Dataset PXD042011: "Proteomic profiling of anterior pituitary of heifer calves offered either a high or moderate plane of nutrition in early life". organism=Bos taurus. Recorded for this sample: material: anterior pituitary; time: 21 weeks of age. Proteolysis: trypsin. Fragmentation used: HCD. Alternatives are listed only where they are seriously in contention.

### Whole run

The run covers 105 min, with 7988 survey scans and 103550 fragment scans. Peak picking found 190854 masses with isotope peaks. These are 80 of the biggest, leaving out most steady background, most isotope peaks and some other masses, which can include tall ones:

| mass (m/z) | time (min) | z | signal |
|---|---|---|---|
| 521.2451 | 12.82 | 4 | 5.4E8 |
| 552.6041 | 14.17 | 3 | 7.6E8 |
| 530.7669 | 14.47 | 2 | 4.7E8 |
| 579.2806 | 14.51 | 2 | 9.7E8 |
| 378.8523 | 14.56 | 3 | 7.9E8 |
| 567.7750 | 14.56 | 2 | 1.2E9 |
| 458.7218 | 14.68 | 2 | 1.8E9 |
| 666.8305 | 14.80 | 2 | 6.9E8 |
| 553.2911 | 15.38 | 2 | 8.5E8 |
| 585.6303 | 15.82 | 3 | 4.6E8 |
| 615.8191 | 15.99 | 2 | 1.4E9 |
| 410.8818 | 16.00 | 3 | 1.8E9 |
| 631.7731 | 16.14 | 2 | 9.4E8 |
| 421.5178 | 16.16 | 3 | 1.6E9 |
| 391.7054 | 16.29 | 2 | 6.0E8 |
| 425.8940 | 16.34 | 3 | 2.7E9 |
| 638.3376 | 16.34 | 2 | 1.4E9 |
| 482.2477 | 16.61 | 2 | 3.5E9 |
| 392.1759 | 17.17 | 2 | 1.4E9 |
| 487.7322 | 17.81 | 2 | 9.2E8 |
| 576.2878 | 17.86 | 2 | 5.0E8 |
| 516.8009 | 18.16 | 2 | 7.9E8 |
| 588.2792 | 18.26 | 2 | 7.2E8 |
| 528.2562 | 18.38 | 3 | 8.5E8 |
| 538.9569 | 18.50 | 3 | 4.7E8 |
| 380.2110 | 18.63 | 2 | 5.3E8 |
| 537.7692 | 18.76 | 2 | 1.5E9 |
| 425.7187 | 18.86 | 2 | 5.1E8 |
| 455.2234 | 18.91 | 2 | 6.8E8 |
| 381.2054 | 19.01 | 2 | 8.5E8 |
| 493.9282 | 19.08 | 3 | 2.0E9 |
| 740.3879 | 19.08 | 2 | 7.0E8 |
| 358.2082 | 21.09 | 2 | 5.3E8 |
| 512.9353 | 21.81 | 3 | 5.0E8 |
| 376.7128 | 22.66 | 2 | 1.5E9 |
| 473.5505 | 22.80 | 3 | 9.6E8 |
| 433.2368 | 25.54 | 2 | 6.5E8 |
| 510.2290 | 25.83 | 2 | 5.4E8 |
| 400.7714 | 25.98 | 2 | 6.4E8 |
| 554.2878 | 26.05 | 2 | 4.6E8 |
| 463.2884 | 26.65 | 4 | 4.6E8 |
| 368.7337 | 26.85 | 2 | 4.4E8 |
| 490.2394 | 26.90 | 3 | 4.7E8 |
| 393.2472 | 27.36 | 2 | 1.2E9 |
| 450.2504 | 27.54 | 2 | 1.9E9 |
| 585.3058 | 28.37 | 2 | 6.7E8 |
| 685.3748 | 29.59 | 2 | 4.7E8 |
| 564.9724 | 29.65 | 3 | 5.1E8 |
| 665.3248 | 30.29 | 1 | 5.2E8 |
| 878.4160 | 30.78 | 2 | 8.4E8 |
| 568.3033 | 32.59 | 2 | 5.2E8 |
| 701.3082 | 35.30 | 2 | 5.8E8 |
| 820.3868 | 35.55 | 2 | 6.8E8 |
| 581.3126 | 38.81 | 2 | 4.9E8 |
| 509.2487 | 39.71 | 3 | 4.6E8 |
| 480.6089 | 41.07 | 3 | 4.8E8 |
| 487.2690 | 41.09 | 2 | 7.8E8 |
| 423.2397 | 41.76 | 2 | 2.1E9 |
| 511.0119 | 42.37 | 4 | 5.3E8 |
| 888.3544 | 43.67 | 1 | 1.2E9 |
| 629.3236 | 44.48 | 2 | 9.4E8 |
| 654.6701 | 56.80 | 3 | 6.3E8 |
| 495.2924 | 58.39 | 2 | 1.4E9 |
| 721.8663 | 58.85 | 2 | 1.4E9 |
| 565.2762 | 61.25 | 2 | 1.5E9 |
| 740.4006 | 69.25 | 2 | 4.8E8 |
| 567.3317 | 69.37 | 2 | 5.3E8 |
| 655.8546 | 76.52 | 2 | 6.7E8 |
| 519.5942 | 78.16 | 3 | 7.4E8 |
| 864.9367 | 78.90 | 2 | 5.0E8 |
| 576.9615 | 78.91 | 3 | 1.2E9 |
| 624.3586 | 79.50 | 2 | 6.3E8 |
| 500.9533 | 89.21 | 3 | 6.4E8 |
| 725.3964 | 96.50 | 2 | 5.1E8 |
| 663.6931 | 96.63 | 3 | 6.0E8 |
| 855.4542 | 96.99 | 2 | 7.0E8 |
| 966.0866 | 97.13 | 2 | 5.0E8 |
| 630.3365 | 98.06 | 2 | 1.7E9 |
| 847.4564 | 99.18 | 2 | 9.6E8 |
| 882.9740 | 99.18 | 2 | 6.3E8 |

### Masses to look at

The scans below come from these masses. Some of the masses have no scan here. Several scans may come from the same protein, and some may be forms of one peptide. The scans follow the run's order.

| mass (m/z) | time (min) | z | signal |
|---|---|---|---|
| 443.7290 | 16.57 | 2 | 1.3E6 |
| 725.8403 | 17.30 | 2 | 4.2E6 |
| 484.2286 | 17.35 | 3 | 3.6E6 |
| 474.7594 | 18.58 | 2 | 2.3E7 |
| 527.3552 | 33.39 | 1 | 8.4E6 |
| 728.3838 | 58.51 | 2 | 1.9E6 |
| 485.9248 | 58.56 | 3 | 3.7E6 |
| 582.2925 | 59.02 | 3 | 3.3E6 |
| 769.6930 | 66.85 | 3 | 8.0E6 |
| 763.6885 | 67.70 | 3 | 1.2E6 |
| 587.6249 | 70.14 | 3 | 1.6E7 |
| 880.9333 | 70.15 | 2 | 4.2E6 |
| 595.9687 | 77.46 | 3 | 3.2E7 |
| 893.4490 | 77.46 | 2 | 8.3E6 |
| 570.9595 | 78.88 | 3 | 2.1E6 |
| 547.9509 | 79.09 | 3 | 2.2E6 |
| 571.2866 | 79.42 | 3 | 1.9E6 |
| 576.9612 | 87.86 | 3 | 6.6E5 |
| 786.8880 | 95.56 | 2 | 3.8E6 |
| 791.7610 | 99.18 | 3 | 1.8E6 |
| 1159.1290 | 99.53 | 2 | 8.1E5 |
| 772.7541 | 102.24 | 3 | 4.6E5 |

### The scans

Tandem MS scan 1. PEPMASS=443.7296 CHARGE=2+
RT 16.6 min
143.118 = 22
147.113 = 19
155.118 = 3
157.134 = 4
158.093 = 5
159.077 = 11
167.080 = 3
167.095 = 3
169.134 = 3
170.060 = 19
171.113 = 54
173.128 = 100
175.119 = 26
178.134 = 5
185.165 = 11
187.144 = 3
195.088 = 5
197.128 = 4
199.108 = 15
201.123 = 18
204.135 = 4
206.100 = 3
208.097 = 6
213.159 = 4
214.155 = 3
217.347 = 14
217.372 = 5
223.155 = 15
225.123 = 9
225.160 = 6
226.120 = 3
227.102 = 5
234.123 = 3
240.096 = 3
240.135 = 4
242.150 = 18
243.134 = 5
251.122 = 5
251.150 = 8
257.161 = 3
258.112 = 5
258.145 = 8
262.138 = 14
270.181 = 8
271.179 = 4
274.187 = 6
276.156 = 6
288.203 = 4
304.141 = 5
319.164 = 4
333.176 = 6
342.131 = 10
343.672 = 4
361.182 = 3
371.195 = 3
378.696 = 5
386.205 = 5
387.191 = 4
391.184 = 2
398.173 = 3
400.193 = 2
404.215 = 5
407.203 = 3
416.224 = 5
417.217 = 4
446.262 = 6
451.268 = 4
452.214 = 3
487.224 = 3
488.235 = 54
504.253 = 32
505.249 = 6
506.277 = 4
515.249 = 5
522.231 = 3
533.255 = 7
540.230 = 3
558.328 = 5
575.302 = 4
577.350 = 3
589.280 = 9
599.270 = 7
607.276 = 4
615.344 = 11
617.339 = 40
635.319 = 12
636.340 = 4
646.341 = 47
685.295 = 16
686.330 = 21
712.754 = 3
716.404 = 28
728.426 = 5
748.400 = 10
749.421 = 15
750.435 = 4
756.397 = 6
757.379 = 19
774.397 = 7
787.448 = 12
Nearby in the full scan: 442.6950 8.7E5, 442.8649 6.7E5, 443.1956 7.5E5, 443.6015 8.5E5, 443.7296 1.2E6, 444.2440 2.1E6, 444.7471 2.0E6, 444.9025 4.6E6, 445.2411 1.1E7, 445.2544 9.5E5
Candidates:
- SLPTPEDK, very strong
Source protein: Prolactin (PRL, P01239)
Assigned peaks: 147.113: y1+, 173.128: a2+, 201.123: b2+, 262.138: y2+, 270.181: a3+, 342.131: internal PED, 343.672: y6++, 391.184: y3+, 488.235: y4+, 540.230: internal PTPED, 589.280: y5+, 686.330: y6+

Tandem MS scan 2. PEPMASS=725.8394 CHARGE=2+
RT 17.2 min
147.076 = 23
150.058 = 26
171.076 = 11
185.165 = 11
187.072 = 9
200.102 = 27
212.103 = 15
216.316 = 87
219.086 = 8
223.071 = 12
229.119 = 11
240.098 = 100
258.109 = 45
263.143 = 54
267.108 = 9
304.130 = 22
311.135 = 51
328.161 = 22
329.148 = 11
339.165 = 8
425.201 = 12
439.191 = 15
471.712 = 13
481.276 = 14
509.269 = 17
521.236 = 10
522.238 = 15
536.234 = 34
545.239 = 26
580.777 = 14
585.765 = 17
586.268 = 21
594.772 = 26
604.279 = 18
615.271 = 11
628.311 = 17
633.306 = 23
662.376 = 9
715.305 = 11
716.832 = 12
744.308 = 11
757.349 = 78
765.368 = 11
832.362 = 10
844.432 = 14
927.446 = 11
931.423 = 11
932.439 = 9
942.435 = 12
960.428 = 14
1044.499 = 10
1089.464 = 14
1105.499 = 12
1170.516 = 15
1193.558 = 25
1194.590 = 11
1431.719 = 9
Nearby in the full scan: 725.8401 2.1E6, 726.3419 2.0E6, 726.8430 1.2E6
Candidates:
- EQAQQTHHEVLM, very strong
Source protein: Prolactin (PRL, P01239)
Assigned peaks: 150.058: y1+, 200.102: internal QA, 229.119: internal EV, 240.098: b2-H2O+, 258.109: b2+, 263.143: y2+, 267.108: internal HE, 311.135: b3-H2O+, 328.161: internal QAQ, 329.148: b3+, 439.191: b4-H2O+, 471.712: b8-H2O++, 536.234: b9-H2O++, 545.239: b9++, 585.765: b10-H2O++, 586.268: b10-NH3++, 594.772: b10++, 628.311: y5+, 716.832: precursor-H2O++, 765.368: y6+, 932.439: a8+, 960.428: b8+, 1089.464: b9+, 1105.499: y9-NH3+, 1170.516: b10-H2O+, 1193.558: y10+

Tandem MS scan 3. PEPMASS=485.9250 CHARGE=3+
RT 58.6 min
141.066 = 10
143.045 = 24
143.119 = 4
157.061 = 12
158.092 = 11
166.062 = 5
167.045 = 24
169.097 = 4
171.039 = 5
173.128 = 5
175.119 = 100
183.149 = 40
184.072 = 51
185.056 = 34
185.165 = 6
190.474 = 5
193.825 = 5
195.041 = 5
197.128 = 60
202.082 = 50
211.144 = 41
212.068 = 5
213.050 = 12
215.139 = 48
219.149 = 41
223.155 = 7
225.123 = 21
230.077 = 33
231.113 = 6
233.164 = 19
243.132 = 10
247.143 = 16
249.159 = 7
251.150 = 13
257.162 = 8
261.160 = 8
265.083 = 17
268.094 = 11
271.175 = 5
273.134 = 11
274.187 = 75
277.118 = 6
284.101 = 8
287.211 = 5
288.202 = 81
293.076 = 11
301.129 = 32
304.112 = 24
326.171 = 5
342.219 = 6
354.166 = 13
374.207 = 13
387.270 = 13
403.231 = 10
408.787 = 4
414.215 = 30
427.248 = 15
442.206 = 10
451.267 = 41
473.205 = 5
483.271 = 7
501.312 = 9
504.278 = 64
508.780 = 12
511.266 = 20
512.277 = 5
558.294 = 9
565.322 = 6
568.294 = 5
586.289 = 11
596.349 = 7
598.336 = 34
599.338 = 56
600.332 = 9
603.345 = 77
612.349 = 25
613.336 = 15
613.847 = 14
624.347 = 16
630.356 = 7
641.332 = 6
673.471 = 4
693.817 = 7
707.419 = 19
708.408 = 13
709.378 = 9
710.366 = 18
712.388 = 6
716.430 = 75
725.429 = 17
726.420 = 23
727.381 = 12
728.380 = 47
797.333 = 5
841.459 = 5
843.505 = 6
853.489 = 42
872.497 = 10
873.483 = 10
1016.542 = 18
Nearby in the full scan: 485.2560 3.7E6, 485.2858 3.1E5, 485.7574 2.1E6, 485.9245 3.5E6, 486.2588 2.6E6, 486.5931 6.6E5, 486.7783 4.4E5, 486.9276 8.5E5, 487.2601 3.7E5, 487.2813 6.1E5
Candidates:
- NDPLYHLVTEVR, very strong
Source protein: Prolactin (PRL, P01239)
Assigned peaks: 158.092: y1-NH3+, 175.119: y1+, 202.082: a2+, 212.068: b2-H2O+, 213.050: b2-NH3+, 230.077: b2+, 257.162: y2-NH3+, 274.187: y2+, 326.171: internal DPL, 374.207: internal PLY, 403.231: y3+, 414.215: internal LYH, 427.248: y7++, 451.267: internal HLVT, 504.278: y4+, 508.780: y8++, 511.266: internal PLYH, 565.322: y9++, 603.345: y5+, 613.847: y10++, 624.347: internal PLYHL, 641.332: b11++, 716.430: y6+, 728.380: precursor++, 853.489: y7+

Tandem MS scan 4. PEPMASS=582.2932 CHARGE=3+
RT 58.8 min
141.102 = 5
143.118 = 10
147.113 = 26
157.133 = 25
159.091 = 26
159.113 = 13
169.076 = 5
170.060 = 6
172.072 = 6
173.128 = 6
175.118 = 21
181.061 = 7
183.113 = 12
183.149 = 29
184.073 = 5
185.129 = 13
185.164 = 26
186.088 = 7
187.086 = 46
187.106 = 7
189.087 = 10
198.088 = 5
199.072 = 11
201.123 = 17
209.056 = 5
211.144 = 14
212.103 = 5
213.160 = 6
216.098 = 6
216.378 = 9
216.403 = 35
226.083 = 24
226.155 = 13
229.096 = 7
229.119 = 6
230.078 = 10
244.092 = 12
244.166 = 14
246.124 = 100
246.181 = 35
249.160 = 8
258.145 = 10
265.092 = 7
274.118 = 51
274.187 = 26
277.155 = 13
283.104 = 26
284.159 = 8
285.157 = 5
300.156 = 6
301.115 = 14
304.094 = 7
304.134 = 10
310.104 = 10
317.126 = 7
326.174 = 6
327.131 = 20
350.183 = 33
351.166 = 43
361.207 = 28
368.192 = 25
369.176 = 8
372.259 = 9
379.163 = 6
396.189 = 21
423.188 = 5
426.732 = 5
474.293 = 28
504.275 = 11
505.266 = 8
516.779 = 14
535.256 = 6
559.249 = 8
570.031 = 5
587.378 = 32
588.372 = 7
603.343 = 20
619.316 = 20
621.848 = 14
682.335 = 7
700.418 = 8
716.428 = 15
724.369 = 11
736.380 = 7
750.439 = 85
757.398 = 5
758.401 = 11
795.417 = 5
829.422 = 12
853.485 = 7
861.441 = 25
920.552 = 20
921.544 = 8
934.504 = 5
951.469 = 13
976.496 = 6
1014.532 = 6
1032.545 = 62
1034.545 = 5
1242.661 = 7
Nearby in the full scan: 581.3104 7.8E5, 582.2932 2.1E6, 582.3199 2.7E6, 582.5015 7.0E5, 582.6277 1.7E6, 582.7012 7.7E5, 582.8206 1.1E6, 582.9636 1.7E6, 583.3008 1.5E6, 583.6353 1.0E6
Candidates:
- SWNDPLYH[+15.9949]LVTEVR, very weak
- SWNDP[+15.9949]LYHLVTEVR, very weak
The site of the modification is ambiguous.
Source protein: Prolactin (PRL, P01239), if the peptide is right
Assigned peaks (first sequence): 159.091: immonium W, 175.118: y1+, 246.124: a2+, 274.118: b2+, 274.187: y2+, 327.131: internal NDP, 426.732: y7-NH3++, 504.275: y4+, 516.779: y8++, 603.343: y5+, 621.848: y10++, 716.428: y6+, 736.380: y12++, 829.422: y13++, 1014.532: y8-H2O+, 1032.545: y8+

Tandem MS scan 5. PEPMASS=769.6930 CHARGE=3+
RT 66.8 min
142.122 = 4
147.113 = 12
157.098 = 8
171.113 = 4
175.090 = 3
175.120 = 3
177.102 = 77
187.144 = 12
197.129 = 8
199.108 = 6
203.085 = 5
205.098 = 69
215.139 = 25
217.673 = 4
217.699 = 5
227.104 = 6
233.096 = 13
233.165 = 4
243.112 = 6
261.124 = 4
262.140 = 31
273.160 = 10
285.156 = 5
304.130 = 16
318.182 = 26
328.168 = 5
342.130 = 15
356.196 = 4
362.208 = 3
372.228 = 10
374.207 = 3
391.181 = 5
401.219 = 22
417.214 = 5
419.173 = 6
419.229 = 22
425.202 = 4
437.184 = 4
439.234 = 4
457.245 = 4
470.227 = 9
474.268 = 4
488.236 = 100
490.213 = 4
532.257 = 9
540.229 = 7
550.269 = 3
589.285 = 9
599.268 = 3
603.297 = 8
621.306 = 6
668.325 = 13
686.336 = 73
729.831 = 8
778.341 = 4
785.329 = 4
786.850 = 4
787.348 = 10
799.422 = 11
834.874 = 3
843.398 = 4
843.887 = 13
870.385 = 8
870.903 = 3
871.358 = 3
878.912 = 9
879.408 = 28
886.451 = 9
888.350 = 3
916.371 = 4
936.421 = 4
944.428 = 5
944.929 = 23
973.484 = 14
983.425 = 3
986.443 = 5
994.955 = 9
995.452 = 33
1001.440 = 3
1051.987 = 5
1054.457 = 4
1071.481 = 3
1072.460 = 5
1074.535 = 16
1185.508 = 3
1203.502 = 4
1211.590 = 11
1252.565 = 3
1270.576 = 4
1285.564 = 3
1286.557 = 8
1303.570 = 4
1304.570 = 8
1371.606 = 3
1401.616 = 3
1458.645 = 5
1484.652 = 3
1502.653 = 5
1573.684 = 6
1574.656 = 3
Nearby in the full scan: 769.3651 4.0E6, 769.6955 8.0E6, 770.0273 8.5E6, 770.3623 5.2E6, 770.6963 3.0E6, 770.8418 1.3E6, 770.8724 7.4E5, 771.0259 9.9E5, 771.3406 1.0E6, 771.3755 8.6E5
Against scan 1, the neutral mass is about 1420.61 Da heavier. Shared peaks include that scan's y1+, y2+, y3+, y4+, y5+ and y6+.
Candidates:
- GFITMALN[+0.9840]SC[+57.0215]HTSSLPTPEDK, very strong
Source protein: Prolactin (PRL, P01239)
Assigned peaks: 147.113: y1+, 171.113: internal PT-CO, 175.090: internal MA-CO, 177.102: a2+, 187.144: internal IT-CO, 197.129: internal IT-H2O, 199.108: internal PT, 203.085: internal MA, 205.098: b2+, 215.139: internal IT, 227.104: internal PE, 233.096: internal TM, 262.140: y2+, 304.130: internal TMA, 318.182: b3+, 342.130: internal PED, 362.208: internal FIT, 391.181: y3+, 401.219: b4-H2O+, 417.214: internal ITMA, 419.229: b4+, 425.202: internal PTPE, 470.227: y4-H2O+, 488.236: y4+, 532.257: b5-H2O+, 540.229: internal PTPED, 550.269: b5+, 589.285: y5+, 603.297: b6-H2O+, 621.306: b6+, 668.325: y6-H2O+, 686.336: y6+, 729.831: y13++, 778.341: y14-H2O++, 787.348: y14++, 799.422: y7+, 834.874: y15-H2O++, 843.887: y15++, 879.408: y16++, 886.451: y8+, 936.421: y17-NH3++, 944.929: y17++, 973.484: y9+, 986.443: y18-H2O++, 995.452: y18++, 1051.987: y19++, 1072.460: b20-NH3++, 1074.535: y10+, 1211.590: y11+, 1458.645: y13+, 1573.684: y14+

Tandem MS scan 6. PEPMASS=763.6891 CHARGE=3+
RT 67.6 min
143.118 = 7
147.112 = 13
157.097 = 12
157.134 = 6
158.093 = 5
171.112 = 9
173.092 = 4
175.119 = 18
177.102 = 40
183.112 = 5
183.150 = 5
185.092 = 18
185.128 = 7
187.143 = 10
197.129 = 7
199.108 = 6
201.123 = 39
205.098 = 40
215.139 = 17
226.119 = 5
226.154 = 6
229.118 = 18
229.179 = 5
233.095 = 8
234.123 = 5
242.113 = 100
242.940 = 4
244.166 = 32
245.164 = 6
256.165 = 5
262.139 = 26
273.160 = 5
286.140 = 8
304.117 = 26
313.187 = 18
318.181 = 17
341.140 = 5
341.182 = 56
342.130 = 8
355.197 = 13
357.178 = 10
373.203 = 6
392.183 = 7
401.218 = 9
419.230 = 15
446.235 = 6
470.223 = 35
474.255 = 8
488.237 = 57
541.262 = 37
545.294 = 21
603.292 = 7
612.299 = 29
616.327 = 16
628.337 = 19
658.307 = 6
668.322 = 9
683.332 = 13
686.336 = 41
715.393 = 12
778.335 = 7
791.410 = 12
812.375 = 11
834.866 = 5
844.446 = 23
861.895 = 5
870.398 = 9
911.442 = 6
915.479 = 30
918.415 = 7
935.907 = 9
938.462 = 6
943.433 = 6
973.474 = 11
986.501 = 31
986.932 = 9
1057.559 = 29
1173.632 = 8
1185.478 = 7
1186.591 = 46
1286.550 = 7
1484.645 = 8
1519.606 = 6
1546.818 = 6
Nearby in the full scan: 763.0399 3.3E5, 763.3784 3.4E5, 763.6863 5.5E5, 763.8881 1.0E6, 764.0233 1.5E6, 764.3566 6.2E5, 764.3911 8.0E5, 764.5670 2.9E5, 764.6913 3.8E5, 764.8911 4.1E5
Relative to scan 5, this peptide measures about 18.01 Da lighter. Shared peaks include scan 5's b2+, b3+, b4+, y1+, y2+, y4+, y6+ and y9+. Shifted by that mass, divided by the ion's charge: that scan's y14++ to 778.335, y15++ to 834.866, y16++ to 870.398, y17++ to 935.907.
Candidates:
- GFITMALN[-17.0265]SC[+57.0215]HTSSLPTPEDK, moderate
Source protein: Prolactin (PRL, P01239), if the peptide is right
Assigned peaks: 147.112: y1+, 177.102: a2+, 205.098: b2+, 262.139: y2+, 286.140: y5-H2O++, 318.181: b3+, 342.130: internal PED, 401.218: b4-H2O+, 419.230: b4+, 470.223: y4-H2O+, 488.237: y4+, 603.292: b6-H2O+, 668.322: y6-H2O+, 686.336: y6+, 778.335: y14++, 834.866: y15++, 861.895: y16-NH3++, 870.398: y16++, 935.907: y17++, 973.474: y9+

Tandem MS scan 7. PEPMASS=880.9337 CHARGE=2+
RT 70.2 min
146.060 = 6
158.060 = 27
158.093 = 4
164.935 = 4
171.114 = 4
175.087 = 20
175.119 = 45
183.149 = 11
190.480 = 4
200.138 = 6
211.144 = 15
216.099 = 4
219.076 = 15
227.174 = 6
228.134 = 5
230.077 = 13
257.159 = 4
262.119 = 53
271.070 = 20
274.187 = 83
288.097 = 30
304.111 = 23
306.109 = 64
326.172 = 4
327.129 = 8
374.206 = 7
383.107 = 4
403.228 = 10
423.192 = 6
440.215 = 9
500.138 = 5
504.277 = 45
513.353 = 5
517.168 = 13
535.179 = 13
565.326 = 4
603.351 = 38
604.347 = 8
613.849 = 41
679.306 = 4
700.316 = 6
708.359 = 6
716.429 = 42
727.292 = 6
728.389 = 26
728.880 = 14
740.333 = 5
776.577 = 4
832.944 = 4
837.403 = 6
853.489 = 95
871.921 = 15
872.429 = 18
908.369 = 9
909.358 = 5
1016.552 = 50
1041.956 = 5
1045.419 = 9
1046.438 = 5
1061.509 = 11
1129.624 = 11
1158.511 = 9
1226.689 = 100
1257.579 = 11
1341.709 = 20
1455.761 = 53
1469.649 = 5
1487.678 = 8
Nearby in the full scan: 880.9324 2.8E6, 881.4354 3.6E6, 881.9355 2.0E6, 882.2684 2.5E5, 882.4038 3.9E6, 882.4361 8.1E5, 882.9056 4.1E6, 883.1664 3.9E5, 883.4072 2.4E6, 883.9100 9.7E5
Against scan 3, this peptide measures about 305.10 Da heavier. Shared peaks include that scan's y2+, y3+, y4+, y5+, y6+, y7+, y9++ and y10++. Shifted by that mass: that scan's b2+ to 535.179 (b4+ here).
Candidates:
- SW[+31.9898]NDPLYHLVTEVR, strong
Source protein: Prolactin (PRL, P01239)
Assigned peaks: 158.093: y1-NH3+, 175.119: y1+, 183.149: internal PL-CO, 211.144: internal PL, 230.077: internal ND, 257.159: y2-NH3+, 274.187: y2+, 288.097: b2-H2O+, 306.109: b2+, 326.172: internal DPL, 327.129: internal NDP, 374.206: internal PLY, 403.228: y3+, 440.215: internal NDPL, 504.277: y4+, 517.168: b4-H2O+, 535.179: b4+, 565.326: y9++, 603.351: y5+, 613.849: y10++, 716.429: y6+, 728.389: y12++, 853.489: y7+, 871.921: precursor-H2O++, 872.429: precursor-NH3++, 908.369: b7+, 1016.552: y8+, 1129.624: y9+, 1158.511: b9+, 1226.689: y10+, 1257.579: b10+, 1341.709: y11+, 1455.761: y12+, 1487.678: b12+

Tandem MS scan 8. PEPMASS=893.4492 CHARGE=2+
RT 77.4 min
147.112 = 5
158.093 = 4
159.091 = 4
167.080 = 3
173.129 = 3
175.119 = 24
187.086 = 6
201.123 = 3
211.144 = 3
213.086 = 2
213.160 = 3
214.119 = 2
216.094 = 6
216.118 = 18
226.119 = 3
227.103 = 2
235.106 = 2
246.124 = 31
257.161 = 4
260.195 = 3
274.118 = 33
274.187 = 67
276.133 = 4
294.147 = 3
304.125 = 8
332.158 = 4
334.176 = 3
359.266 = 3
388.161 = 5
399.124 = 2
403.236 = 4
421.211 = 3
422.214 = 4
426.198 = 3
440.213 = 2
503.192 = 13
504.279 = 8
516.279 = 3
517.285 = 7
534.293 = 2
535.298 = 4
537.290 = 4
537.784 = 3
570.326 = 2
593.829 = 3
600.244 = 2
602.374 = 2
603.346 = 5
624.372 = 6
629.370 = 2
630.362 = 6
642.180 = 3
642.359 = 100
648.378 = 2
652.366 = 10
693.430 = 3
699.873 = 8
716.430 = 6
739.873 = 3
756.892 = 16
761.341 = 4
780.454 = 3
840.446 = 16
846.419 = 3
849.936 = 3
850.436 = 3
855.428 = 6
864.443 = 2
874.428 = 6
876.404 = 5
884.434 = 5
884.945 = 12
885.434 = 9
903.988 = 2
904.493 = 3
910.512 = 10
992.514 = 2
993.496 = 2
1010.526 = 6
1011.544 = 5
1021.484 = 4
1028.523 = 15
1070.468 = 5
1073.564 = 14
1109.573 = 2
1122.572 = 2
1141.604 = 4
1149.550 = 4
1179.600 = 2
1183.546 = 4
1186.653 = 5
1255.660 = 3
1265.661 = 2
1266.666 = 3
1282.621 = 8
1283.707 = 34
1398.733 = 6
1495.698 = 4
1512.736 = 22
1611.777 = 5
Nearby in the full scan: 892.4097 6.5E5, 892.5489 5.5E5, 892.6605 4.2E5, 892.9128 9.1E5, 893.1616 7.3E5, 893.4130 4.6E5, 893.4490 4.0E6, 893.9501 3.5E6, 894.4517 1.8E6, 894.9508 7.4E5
Relative to scan 7, this peptide measures about 25.03 Da heavier. Shared peaks include scan 7's y1+, y2+, y3+, y4+, y5+ and y6+. Shifted by that mass: scan 7's b9+ to 1183.546, b10+ to 1282.621.
Candidates:
- SWNDPLYH[+57.0215]LVTEVR, strong
Source protein: Prolactin (PRL, P01239)
Assigned peaks: 158.093: y1-NH3+, 159.091: immonium W, 173.129: internal VT-CO, 175.119: y1+, 201.123: internal VT, 211.144: internal PL, 213.086: internal DP, 213.160: internal LV, 246.124: a2+, 257.161: y2-NH3+, 274.118: b2+, 274.187: y2+, 388.161: b3+, 403.236: y3+, 440.213: internal NDPL, 503.192: b4+, 504.279: y4+, 537.290: y8++, 593.829: y9++, 600.244: b5+, 603.346: y5+, 642.359: y10++, 699.873: y11++, 716.430: y6+, 756.892: y12++, 849.936: y13++, 850.436: y13++ M+1, 884.434: precursor-H2O++, 884.945: precursor-NH3++, 910.512: y7+, 1070.468: b8+, 1073.564: y8+, 1183.546: b9+, 1186.653: y9+, 1266.666: y10-NH3+, 1282.621: b10+, 1283.707: y10+, 1398.733: y11+, 1495.698: b12-NH3+, 1611.777: b13+

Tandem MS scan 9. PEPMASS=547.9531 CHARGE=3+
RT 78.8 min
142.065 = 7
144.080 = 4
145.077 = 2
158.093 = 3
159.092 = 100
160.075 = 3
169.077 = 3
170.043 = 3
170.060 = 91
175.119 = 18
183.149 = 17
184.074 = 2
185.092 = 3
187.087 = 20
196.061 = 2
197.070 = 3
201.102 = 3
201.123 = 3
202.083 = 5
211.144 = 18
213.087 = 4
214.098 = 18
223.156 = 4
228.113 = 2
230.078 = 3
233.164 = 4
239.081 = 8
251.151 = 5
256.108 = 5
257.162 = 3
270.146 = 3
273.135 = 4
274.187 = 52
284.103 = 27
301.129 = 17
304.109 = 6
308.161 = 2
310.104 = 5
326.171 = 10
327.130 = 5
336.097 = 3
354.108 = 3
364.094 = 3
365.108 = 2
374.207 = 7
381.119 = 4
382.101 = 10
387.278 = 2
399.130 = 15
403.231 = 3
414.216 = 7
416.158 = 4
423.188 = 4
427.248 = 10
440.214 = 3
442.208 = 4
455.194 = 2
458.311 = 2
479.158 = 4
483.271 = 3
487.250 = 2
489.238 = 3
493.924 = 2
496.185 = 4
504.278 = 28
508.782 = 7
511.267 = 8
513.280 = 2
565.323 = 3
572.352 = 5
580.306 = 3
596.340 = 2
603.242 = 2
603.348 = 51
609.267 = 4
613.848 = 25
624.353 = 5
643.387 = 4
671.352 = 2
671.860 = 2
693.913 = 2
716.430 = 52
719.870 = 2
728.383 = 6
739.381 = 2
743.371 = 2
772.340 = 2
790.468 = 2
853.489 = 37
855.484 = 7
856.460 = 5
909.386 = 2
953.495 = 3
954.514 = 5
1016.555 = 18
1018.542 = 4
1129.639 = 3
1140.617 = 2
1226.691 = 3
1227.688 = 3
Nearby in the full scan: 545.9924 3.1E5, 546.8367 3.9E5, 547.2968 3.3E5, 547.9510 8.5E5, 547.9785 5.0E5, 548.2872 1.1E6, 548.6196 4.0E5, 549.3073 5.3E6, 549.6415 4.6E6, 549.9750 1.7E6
Compared with scan 8, this peptide measures about 144.05 Da lighter. Recurring here: scan 8's y1+, y2+, y3+, y4+, y5+ and y6+.
Candidates:
- WNDPLYHLVTEVR, very strong
Source protein: Prolactin (PRL, P01239)
Assigned peaks: 158.093: y1-NH3+, 159.092: immonium W, 175.119: y1+, 183.149: internal PL-CO, 185.092: internal DP-CO, 201.123: internal VT, 202.083: internal ND-CO, 211.144: internal PL, 213.087: internal DP, 223.156: internal HL-CO, 230.078: internal ND, 251.151: internal HL, 257.162: y2-NH3+, 273.135: a2+, 274.187: y2+, 284.103: b2-NH3+, 301.129: b2+, 326.171: internal DPL, 327.130: internal NDP, 374.207: internal PLY, 399.130: b3-NH3+, 403.231: y3+, 414.216: internal LYH, 416.158: b3+, 427.248: y7++, 440.214: internal NDPL, 455.194: b7-NH3++, 487.250: y4-NH3+, 489.238: internal DPLY, 496.185: b4-NH3+, 504.278: y4+, 508.782: y8++, 511.267: internal PLYH, 513.280: internal YHLV, 565.323: y9++, 603.348: y5+, 609.267: b5-NH3+, 613.848: y10++, 624.353: internal PLYHL, 716.430: y6+, 719.870: y12-NH3++, 728.383: y12++, 853.489: y7+, 909.386: b7-NH3+, 1016.555: y8+, 1129.639: y9+, 1226.691: y10+, 1227.688: y10+ M+1

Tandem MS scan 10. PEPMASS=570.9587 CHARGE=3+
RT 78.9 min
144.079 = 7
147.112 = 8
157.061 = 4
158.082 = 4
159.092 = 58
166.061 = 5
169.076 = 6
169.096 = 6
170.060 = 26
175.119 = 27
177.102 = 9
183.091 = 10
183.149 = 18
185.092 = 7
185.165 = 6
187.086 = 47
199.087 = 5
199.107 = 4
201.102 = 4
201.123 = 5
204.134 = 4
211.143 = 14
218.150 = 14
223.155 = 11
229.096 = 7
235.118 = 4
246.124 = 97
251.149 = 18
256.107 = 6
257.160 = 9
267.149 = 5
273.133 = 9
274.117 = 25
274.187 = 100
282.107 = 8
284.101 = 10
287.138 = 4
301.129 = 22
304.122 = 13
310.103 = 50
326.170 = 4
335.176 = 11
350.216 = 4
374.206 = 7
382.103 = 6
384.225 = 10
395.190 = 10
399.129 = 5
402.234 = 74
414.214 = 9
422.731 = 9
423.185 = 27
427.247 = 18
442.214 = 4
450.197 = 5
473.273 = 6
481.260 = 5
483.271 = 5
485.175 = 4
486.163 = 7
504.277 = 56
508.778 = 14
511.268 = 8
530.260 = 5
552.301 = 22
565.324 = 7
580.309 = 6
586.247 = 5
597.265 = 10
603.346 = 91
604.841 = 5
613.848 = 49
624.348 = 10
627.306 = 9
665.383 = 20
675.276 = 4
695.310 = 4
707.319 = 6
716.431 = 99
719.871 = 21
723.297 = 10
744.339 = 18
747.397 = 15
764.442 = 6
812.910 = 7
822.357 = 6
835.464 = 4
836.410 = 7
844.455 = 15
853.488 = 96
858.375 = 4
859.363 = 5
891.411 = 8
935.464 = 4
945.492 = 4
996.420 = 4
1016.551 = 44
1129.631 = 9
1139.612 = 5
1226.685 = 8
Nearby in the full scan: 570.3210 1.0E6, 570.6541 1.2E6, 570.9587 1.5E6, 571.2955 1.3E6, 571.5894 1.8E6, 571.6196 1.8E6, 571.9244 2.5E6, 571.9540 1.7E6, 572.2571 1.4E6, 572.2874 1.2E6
Relative to scan 8, this peptide measures about 75.03 Da lighter. Recurring here: that scan's b2+, y1+, y2+, y4+, y5+ and y6+.
Candidates:
- SWND[-18.0106]PLYHLVTEVR, moderate
- S[-18.0106]WNDPLYHLVTEVR, very weak
The site of the modification is ambiguous.
Source protein: Prolactin (PRL, P01239)
Assigned peaks (first sequence): 159.092: immonium W, 175.119: y1+, 183.149: internal PL-CO, 201.123: internal VT, 211.143: internal PL, 223.155: internal HL-CO, 246.124: a2+, 251.149: internal HL, 256.107: b2-H2O+, 257.160: y2-NH3+, 273.133: internal WN-CO, 274.117: b2+, 274.187: y2+, 301.129: internal WN, 350.216: internal HLV, 374.206: internal PLY, 414.214: internal LYH, 427.247: y7++, 485.175: b4+, 504.277: y4+, 508.778: y8++, 511.268: internal PLYH, 565.324: y9++, 603.346: y5+, 604.841: y10-H2O++, 613.848: y10++, 624.348: internal PLYHL, 695.310: b6+, 716.431: y6+, 853.488: y7+, 858.375: b7+, 1016.551: y8+, 1129.631: y9+, 1226.685: y10+

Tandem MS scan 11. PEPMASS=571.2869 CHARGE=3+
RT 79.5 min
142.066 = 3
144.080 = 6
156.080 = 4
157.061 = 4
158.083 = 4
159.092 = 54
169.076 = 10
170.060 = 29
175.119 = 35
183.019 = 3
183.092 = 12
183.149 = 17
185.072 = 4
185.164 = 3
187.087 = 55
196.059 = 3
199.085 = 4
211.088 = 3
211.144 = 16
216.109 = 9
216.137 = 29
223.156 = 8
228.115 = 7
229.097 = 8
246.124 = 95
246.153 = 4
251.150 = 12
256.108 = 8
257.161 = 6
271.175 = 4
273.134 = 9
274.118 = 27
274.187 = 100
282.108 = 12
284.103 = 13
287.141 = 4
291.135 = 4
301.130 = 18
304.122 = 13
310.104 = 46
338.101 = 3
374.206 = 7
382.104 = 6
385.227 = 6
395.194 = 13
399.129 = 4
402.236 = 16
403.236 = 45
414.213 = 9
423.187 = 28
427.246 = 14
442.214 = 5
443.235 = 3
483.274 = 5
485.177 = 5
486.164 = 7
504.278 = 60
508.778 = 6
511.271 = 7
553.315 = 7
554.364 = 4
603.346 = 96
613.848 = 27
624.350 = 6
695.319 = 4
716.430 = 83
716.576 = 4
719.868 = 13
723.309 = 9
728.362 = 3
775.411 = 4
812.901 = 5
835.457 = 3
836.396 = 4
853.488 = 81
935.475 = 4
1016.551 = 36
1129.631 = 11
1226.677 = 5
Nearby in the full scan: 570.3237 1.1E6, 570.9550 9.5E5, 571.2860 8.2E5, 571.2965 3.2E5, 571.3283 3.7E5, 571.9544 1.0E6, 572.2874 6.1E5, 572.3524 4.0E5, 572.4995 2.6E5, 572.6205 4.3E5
Relative to scan 8, the neutral mass is about 74.04 Da lighter. Recurring here: scan 8's b2+, y1+, y2+, y4+, y5+ and y6+. Shifted by that mass, divided by the ion's charge: that scan's y12++ to 719.868, y13++ to 812.901.
Candidates:
- SWN[-17.0265]DPLYHLVTEVR, moderate
Source protein: Prolactin (PRL, P01239), if the peptide is right
Assigned peaks: 159.092: immonium W, 175.119: y1+, 183.149: internal PL-CO, 211.144: internal PL, 223.156: internal HL-CO, 246.124: a2+, 251.150: internal HL, 256.108: b2-H2O+, 257.161: y2-NH3+, 273.134: internal YH-CO, 274.118: b2+, 274.187: y2+, 284.103: internal WN[-17.0265], 301.130: internal YH, 310.104: internal N[-17.0265]DP, 374.206: internal PLY, 399.129: internal WN[-17.0265]D, 414.213: internal LYH, 423.187: internal N[-17.0265]DPL, 427.246: y7++, 486.164: b4+, 504.278: y4+, 508.778: y8++, 603.346: y5+, 613.848: y10++, 624.350: internal PLYHL, 716.430: y6+, 719.868: y12++, 812.901: y13++, 853.488: y7+, 1016.551: y8+, 1129.631: y9+, 1226.677: y10+

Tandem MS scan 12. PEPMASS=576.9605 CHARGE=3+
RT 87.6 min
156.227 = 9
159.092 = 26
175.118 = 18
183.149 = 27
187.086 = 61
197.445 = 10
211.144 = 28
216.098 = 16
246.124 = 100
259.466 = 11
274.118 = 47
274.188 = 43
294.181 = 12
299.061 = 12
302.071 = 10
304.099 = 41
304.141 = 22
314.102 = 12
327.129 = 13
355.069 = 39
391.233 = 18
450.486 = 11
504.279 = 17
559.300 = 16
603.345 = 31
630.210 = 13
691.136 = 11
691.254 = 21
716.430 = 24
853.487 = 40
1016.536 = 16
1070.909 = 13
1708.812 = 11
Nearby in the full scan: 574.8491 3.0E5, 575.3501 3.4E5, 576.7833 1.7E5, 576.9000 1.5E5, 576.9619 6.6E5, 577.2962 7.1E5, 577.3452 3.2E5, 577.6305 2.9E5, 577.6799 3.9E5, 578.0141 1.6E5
Compared with scan 8, the neutral mass is about 57.02 Da lighter. Shared peaks include scan 8's b2+, y1+, y2+, y4+, y5+ and y6+. Moved by the same mass: scan 8's y7+ to 853.487.
Candidates:
- SWNDPLYHLVTEVR, very strong
Source protein: Prolactin (PRL, P01239)
Assigned peaks: 159.092: immonium W, 175.118: y1+, 183.149: internal PL-CO, 211.144: internal PL, 246.124: a2+, 274.118: b2+, 274.188: y2+, 327.129: internal NDP, 504.279: y4+, 603.345: y5+, 716.430: y6+, 853.487: y7+

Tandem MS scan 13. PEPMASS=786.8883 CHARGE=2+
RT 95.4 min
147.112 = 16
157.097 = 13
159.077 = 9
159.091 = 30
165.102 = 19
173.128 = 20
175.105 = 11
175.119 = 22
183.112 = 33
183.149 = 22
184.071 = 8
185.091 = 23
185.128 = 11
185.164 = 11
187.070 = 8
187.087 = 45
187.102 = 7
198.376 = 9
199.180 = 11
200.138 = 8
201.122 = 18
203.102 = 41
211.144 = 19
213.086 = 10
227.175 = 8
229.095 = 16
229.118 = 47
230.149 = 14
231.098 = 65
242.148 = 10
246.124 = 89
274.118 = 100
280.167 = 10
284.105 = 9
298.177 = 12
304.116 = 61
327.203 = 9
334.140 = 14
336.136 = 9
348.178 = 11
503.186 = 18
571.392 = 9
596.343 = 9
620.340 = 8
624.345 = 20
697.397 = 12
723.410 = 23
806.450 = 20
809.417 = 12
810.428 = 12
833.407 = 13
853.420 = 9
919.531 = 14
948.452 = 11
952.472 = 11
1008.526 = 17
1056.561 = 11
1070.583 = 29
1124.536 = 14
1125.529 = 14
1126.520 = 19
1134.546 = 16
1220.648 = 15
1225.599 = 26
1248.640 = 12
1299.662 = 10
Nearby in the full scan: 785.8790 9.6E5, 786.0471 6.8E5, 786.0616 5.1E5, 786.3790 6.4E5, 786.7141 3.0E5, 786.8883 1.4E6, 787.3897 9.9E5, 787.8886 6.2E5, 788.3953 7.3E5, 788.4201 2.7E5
Relative to scan 12, the neutral mass is about 156.10 Da lighter. The peaks in common include scan 12's b2+. Moved by the same mass: that scan's y4+ to 348.178 (y3+ here), y7+ to 697.397 (y6+ here).
Candidates:
- SWNDPLYHLVTEV, weak
Source protein: Prolactin (PRL, P01239), if the peptide is right
Assigned peaks: 159.091: immonium W, 229.118: y2-H2O+, 246.124: a2+, 274.118: b2+, 348.178: y3+, 503.186: b4+, 697.397: y6+, 1070.583: y9+, 1126.520: b9+, 1225.599: b10+, 1299.662: y11+

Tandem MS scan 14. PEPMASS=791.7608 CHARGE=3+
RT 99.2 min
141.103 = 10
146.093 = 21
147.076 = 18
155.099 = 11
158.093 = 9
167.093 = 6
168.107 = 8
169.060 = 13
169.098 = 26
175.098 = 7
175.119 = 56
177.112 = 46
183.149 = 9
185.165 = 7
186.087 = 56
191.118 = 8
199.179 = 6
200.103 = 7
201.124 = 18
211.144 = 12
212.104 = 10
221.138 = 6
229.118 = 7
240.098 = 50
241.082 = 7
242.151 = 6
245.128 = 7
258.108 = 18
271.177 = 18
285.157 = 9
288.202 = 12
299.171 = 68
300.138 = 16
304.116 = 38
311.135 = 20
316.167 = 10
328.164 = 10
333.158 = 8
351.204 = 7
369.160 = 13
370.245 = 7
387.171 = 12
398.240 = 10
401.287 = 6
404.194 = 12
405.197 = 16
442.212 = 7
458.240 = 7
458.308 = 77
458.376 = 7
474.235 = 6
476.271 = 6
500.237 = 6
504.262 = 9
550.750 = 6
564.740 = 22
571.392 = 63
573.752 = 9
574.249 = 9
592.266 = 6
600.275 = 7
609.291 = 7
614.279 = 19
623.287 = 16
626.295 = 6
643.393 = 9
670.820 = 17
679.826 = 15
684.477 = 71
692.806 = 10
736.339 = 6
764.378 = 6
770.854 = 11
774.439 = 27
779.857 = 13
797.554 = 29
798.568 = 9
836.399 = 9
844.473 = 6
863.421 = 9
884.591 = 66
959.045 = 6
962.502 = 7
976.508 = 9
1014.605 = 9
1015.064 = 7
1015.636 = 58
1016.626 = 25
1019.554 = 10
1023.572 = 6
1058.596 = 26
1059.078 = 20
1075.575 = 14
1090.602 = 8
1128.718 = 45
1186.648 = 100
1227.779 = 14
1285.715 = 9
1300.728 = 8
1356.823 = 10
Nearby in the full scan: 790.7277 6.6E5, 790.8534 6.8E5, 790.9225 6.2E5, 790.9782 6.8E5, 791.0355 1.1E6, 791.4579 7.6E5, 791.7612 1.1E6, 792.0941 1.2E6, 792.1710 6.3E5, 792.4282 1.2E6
Candidates:
- EQAQQTH[+57.0215]HEVLMSLILGLLR, very weak
- EQAQQTHH[+57.0215]EVLMSLILGLLR, very weak
The site of the modification is ambiguous.
Source protein: Prolactin (PRL, P01239), if the peptide is right
Assigned peaks (first sequence): 158.093: y1-NH3+, 175.119: y1+, 200.103: internal QA, 201.124: internal SL, 229.118: internal EV, 240.098: b2-H2O+, 241.082: b2-NH3+, 258.108: b2+, 271.177: y2-NH3+, 288.202: y2+, 311.135: b3-H2O+, 401.287: y3+, 458.308: y4+, 564.740: b9-H2O++, 571.392: y5+, 573.752: b9++, 574.249: b9++ M+1, 614.279: b10-H2O++, 623.287: b10++, 670.820: b11-H2O++, 679.826: b11++, 684.477: y6+, 736.339: b12-H2O++, 779.857: b13-H2O++, 797.554: y7+, 836.399: b14-H2O++, 884.591: y8+, 959.045: y16++, 1015.636: y9+, 1058.596: y18++, 1128.718: y10+, 1227.779: y11+, 1356.823: y12+

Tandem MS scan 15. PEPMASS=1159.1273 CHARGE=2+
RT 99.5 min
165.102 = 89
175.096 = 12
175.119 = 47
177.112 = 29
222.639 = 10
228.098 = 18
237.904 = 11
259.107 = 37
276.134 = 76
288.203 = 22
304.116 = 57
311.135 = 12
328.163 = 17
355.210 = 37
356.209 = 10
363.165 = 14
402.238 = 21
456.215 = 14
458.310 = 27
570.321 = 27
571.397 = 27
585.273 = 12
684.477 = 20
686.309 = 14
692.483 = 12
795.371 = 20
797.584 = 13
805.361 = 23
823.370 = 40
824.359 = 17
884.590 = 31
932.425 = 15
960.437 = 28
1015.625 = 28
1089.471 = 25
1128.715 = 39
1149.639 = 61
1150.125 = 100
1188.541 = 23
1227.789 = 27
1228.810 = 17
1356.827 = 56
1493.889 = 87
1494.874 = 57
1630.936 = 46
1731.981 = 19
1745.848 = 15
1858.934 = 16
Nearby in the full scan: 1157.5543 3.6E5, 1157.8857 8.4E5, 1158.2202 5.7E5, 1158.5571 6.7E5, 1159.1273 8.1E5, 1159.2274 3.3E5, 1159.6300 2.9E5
Candidates:
- EQAQQTHHEVLMSLILGLLR via the M+1 peak, very strong
Source protein: Prolactin (PRL, P01239)
Assigned peaks: 175.119: y1+, 288.203: y2+, 311.135: b3-H2O+, 328.163: internal QAQ, 458.310: y4+, 571.397: y5+, 585.273: b5+, 684.477: y6+, 686.309: b6+, 795.371: a7+, 805.361: b7-H2O+, 823.370: b7+, 884.590: y8+, 960.437: b8+, 1015.625: y9+, 1089.471: b9+, 1128.715: y10+, 1149.639: precursor-H2O++, 1150.125: precursor-NH3++, 1188.541: b10+, 1227.789: y11+, 1356.827: y12+, 1493.889: y13+, 1630.936: y14+, 1731.981: y15+, 1745.848: b15+, 1858.934: b16+

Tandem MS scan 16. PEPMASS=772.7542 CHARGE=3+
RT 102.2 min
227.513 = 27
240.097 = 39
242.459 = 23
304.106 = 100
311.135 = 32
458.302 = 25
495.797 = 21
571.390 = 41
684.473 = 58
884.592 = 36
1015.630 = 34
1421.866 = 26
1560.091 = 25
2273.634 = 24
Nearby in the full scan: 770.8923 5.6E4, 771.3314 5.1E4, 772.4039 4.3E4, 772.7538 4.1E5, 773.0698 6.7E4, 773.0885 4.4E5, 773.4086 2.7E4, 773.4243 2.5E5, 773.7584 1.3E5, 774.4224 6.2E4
Candidates:
- EQAQQTHHEVLMSLILGLLR, strong
Source protein: Prolactin (PRL, P01239)
Assigned peaks: 240.097: b2-H2O+, 311.135: b3-H2O+, 458.302: y4+, 571.390: y5+, 684.473: y6+, 884.592: y8+, 1015.630: y9+

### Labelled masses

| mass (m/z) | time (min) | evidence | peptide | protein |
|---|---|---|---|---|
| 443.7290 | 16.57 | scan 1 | SLPTPEDK | PRL |
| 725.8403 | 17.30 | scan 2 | EQAQQTHHEVLM | PRL |
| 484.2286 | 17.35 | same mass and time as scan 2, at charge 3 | EQAQQTHHEVLM | PRL |
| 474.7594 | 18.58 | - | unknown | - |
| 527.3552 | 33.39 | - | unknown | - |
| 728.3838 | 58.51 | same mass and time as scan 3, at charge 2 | NDPLYHLVTEVR | PRL |
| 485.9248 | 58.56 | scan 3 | NDPLYHLVTEVR | PRL |
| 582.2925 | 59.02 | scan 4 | SWNDPLYH[+15.9949]LVTEVR (only a guess) | PRL, if the peptide is right |
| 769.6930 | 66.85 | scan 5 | GFITMALN[+0.9840]SC[+57.0215]HTSSLPTPEDK | PRL |
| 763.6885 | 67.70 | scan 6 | GFITMALN[-17.0265]SC[+57.0215]HTSSLPTPEDK (uncertain) | PRL, if the peptide is right |
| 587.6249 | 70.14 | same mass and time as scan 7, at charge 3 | SW[+31.9898]NDPLYHLVTEVR | PRL |
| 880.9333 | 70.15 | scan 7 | SW[+31.9898]NDPLYHLVTEVR | PRL |
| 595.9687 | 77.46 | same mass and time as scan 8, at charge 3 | SWNDPLYH[+57.0215]LVTEVR | PRL |
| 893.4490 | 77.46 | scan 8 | SWNDPLYH[+57.0215]LVTEVR | PRL |
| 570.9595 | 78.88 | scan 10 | SWND[-18.0106]PLYHLVTEVR (site uncertain) | PRL |
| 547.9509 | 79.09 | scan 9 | WNDPLYHLVTEVR | PRL |
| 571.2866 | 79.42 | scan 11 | SWN[-17.0265]DPLYHLVTEVR (uncertain) | PRL, if the peptide is right |
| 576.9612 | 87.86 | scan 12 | SWNDPLYHLVTEVR | PRL |
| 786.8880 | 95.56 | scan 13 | SWNDPLYHLVTEV (uncertain) | PRL, if the peptide is right |
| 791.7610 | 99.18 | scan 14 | EQAQQTH[+57.0215]HEVLMSLILGLLR (only a guess) | PRL, if the peptide is right |
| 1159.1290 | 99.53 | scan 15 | EQAQQTHHEVLMSLILGLLR via the M+1 peak | PRL |
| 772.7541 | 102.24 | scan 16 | EQAQQTHHEVLMSLILGLLR | PRL |

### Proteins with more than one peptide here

- Scans 1, 2, 3, 5, 7, 8, 9, 10, 12, 15 and 16: 7 peptides of Prolactin (PRL, P01239). These scans cover residues 79-133 of its 229 residues. Scans 4, 6, 11, 13 and 14 may belong here too.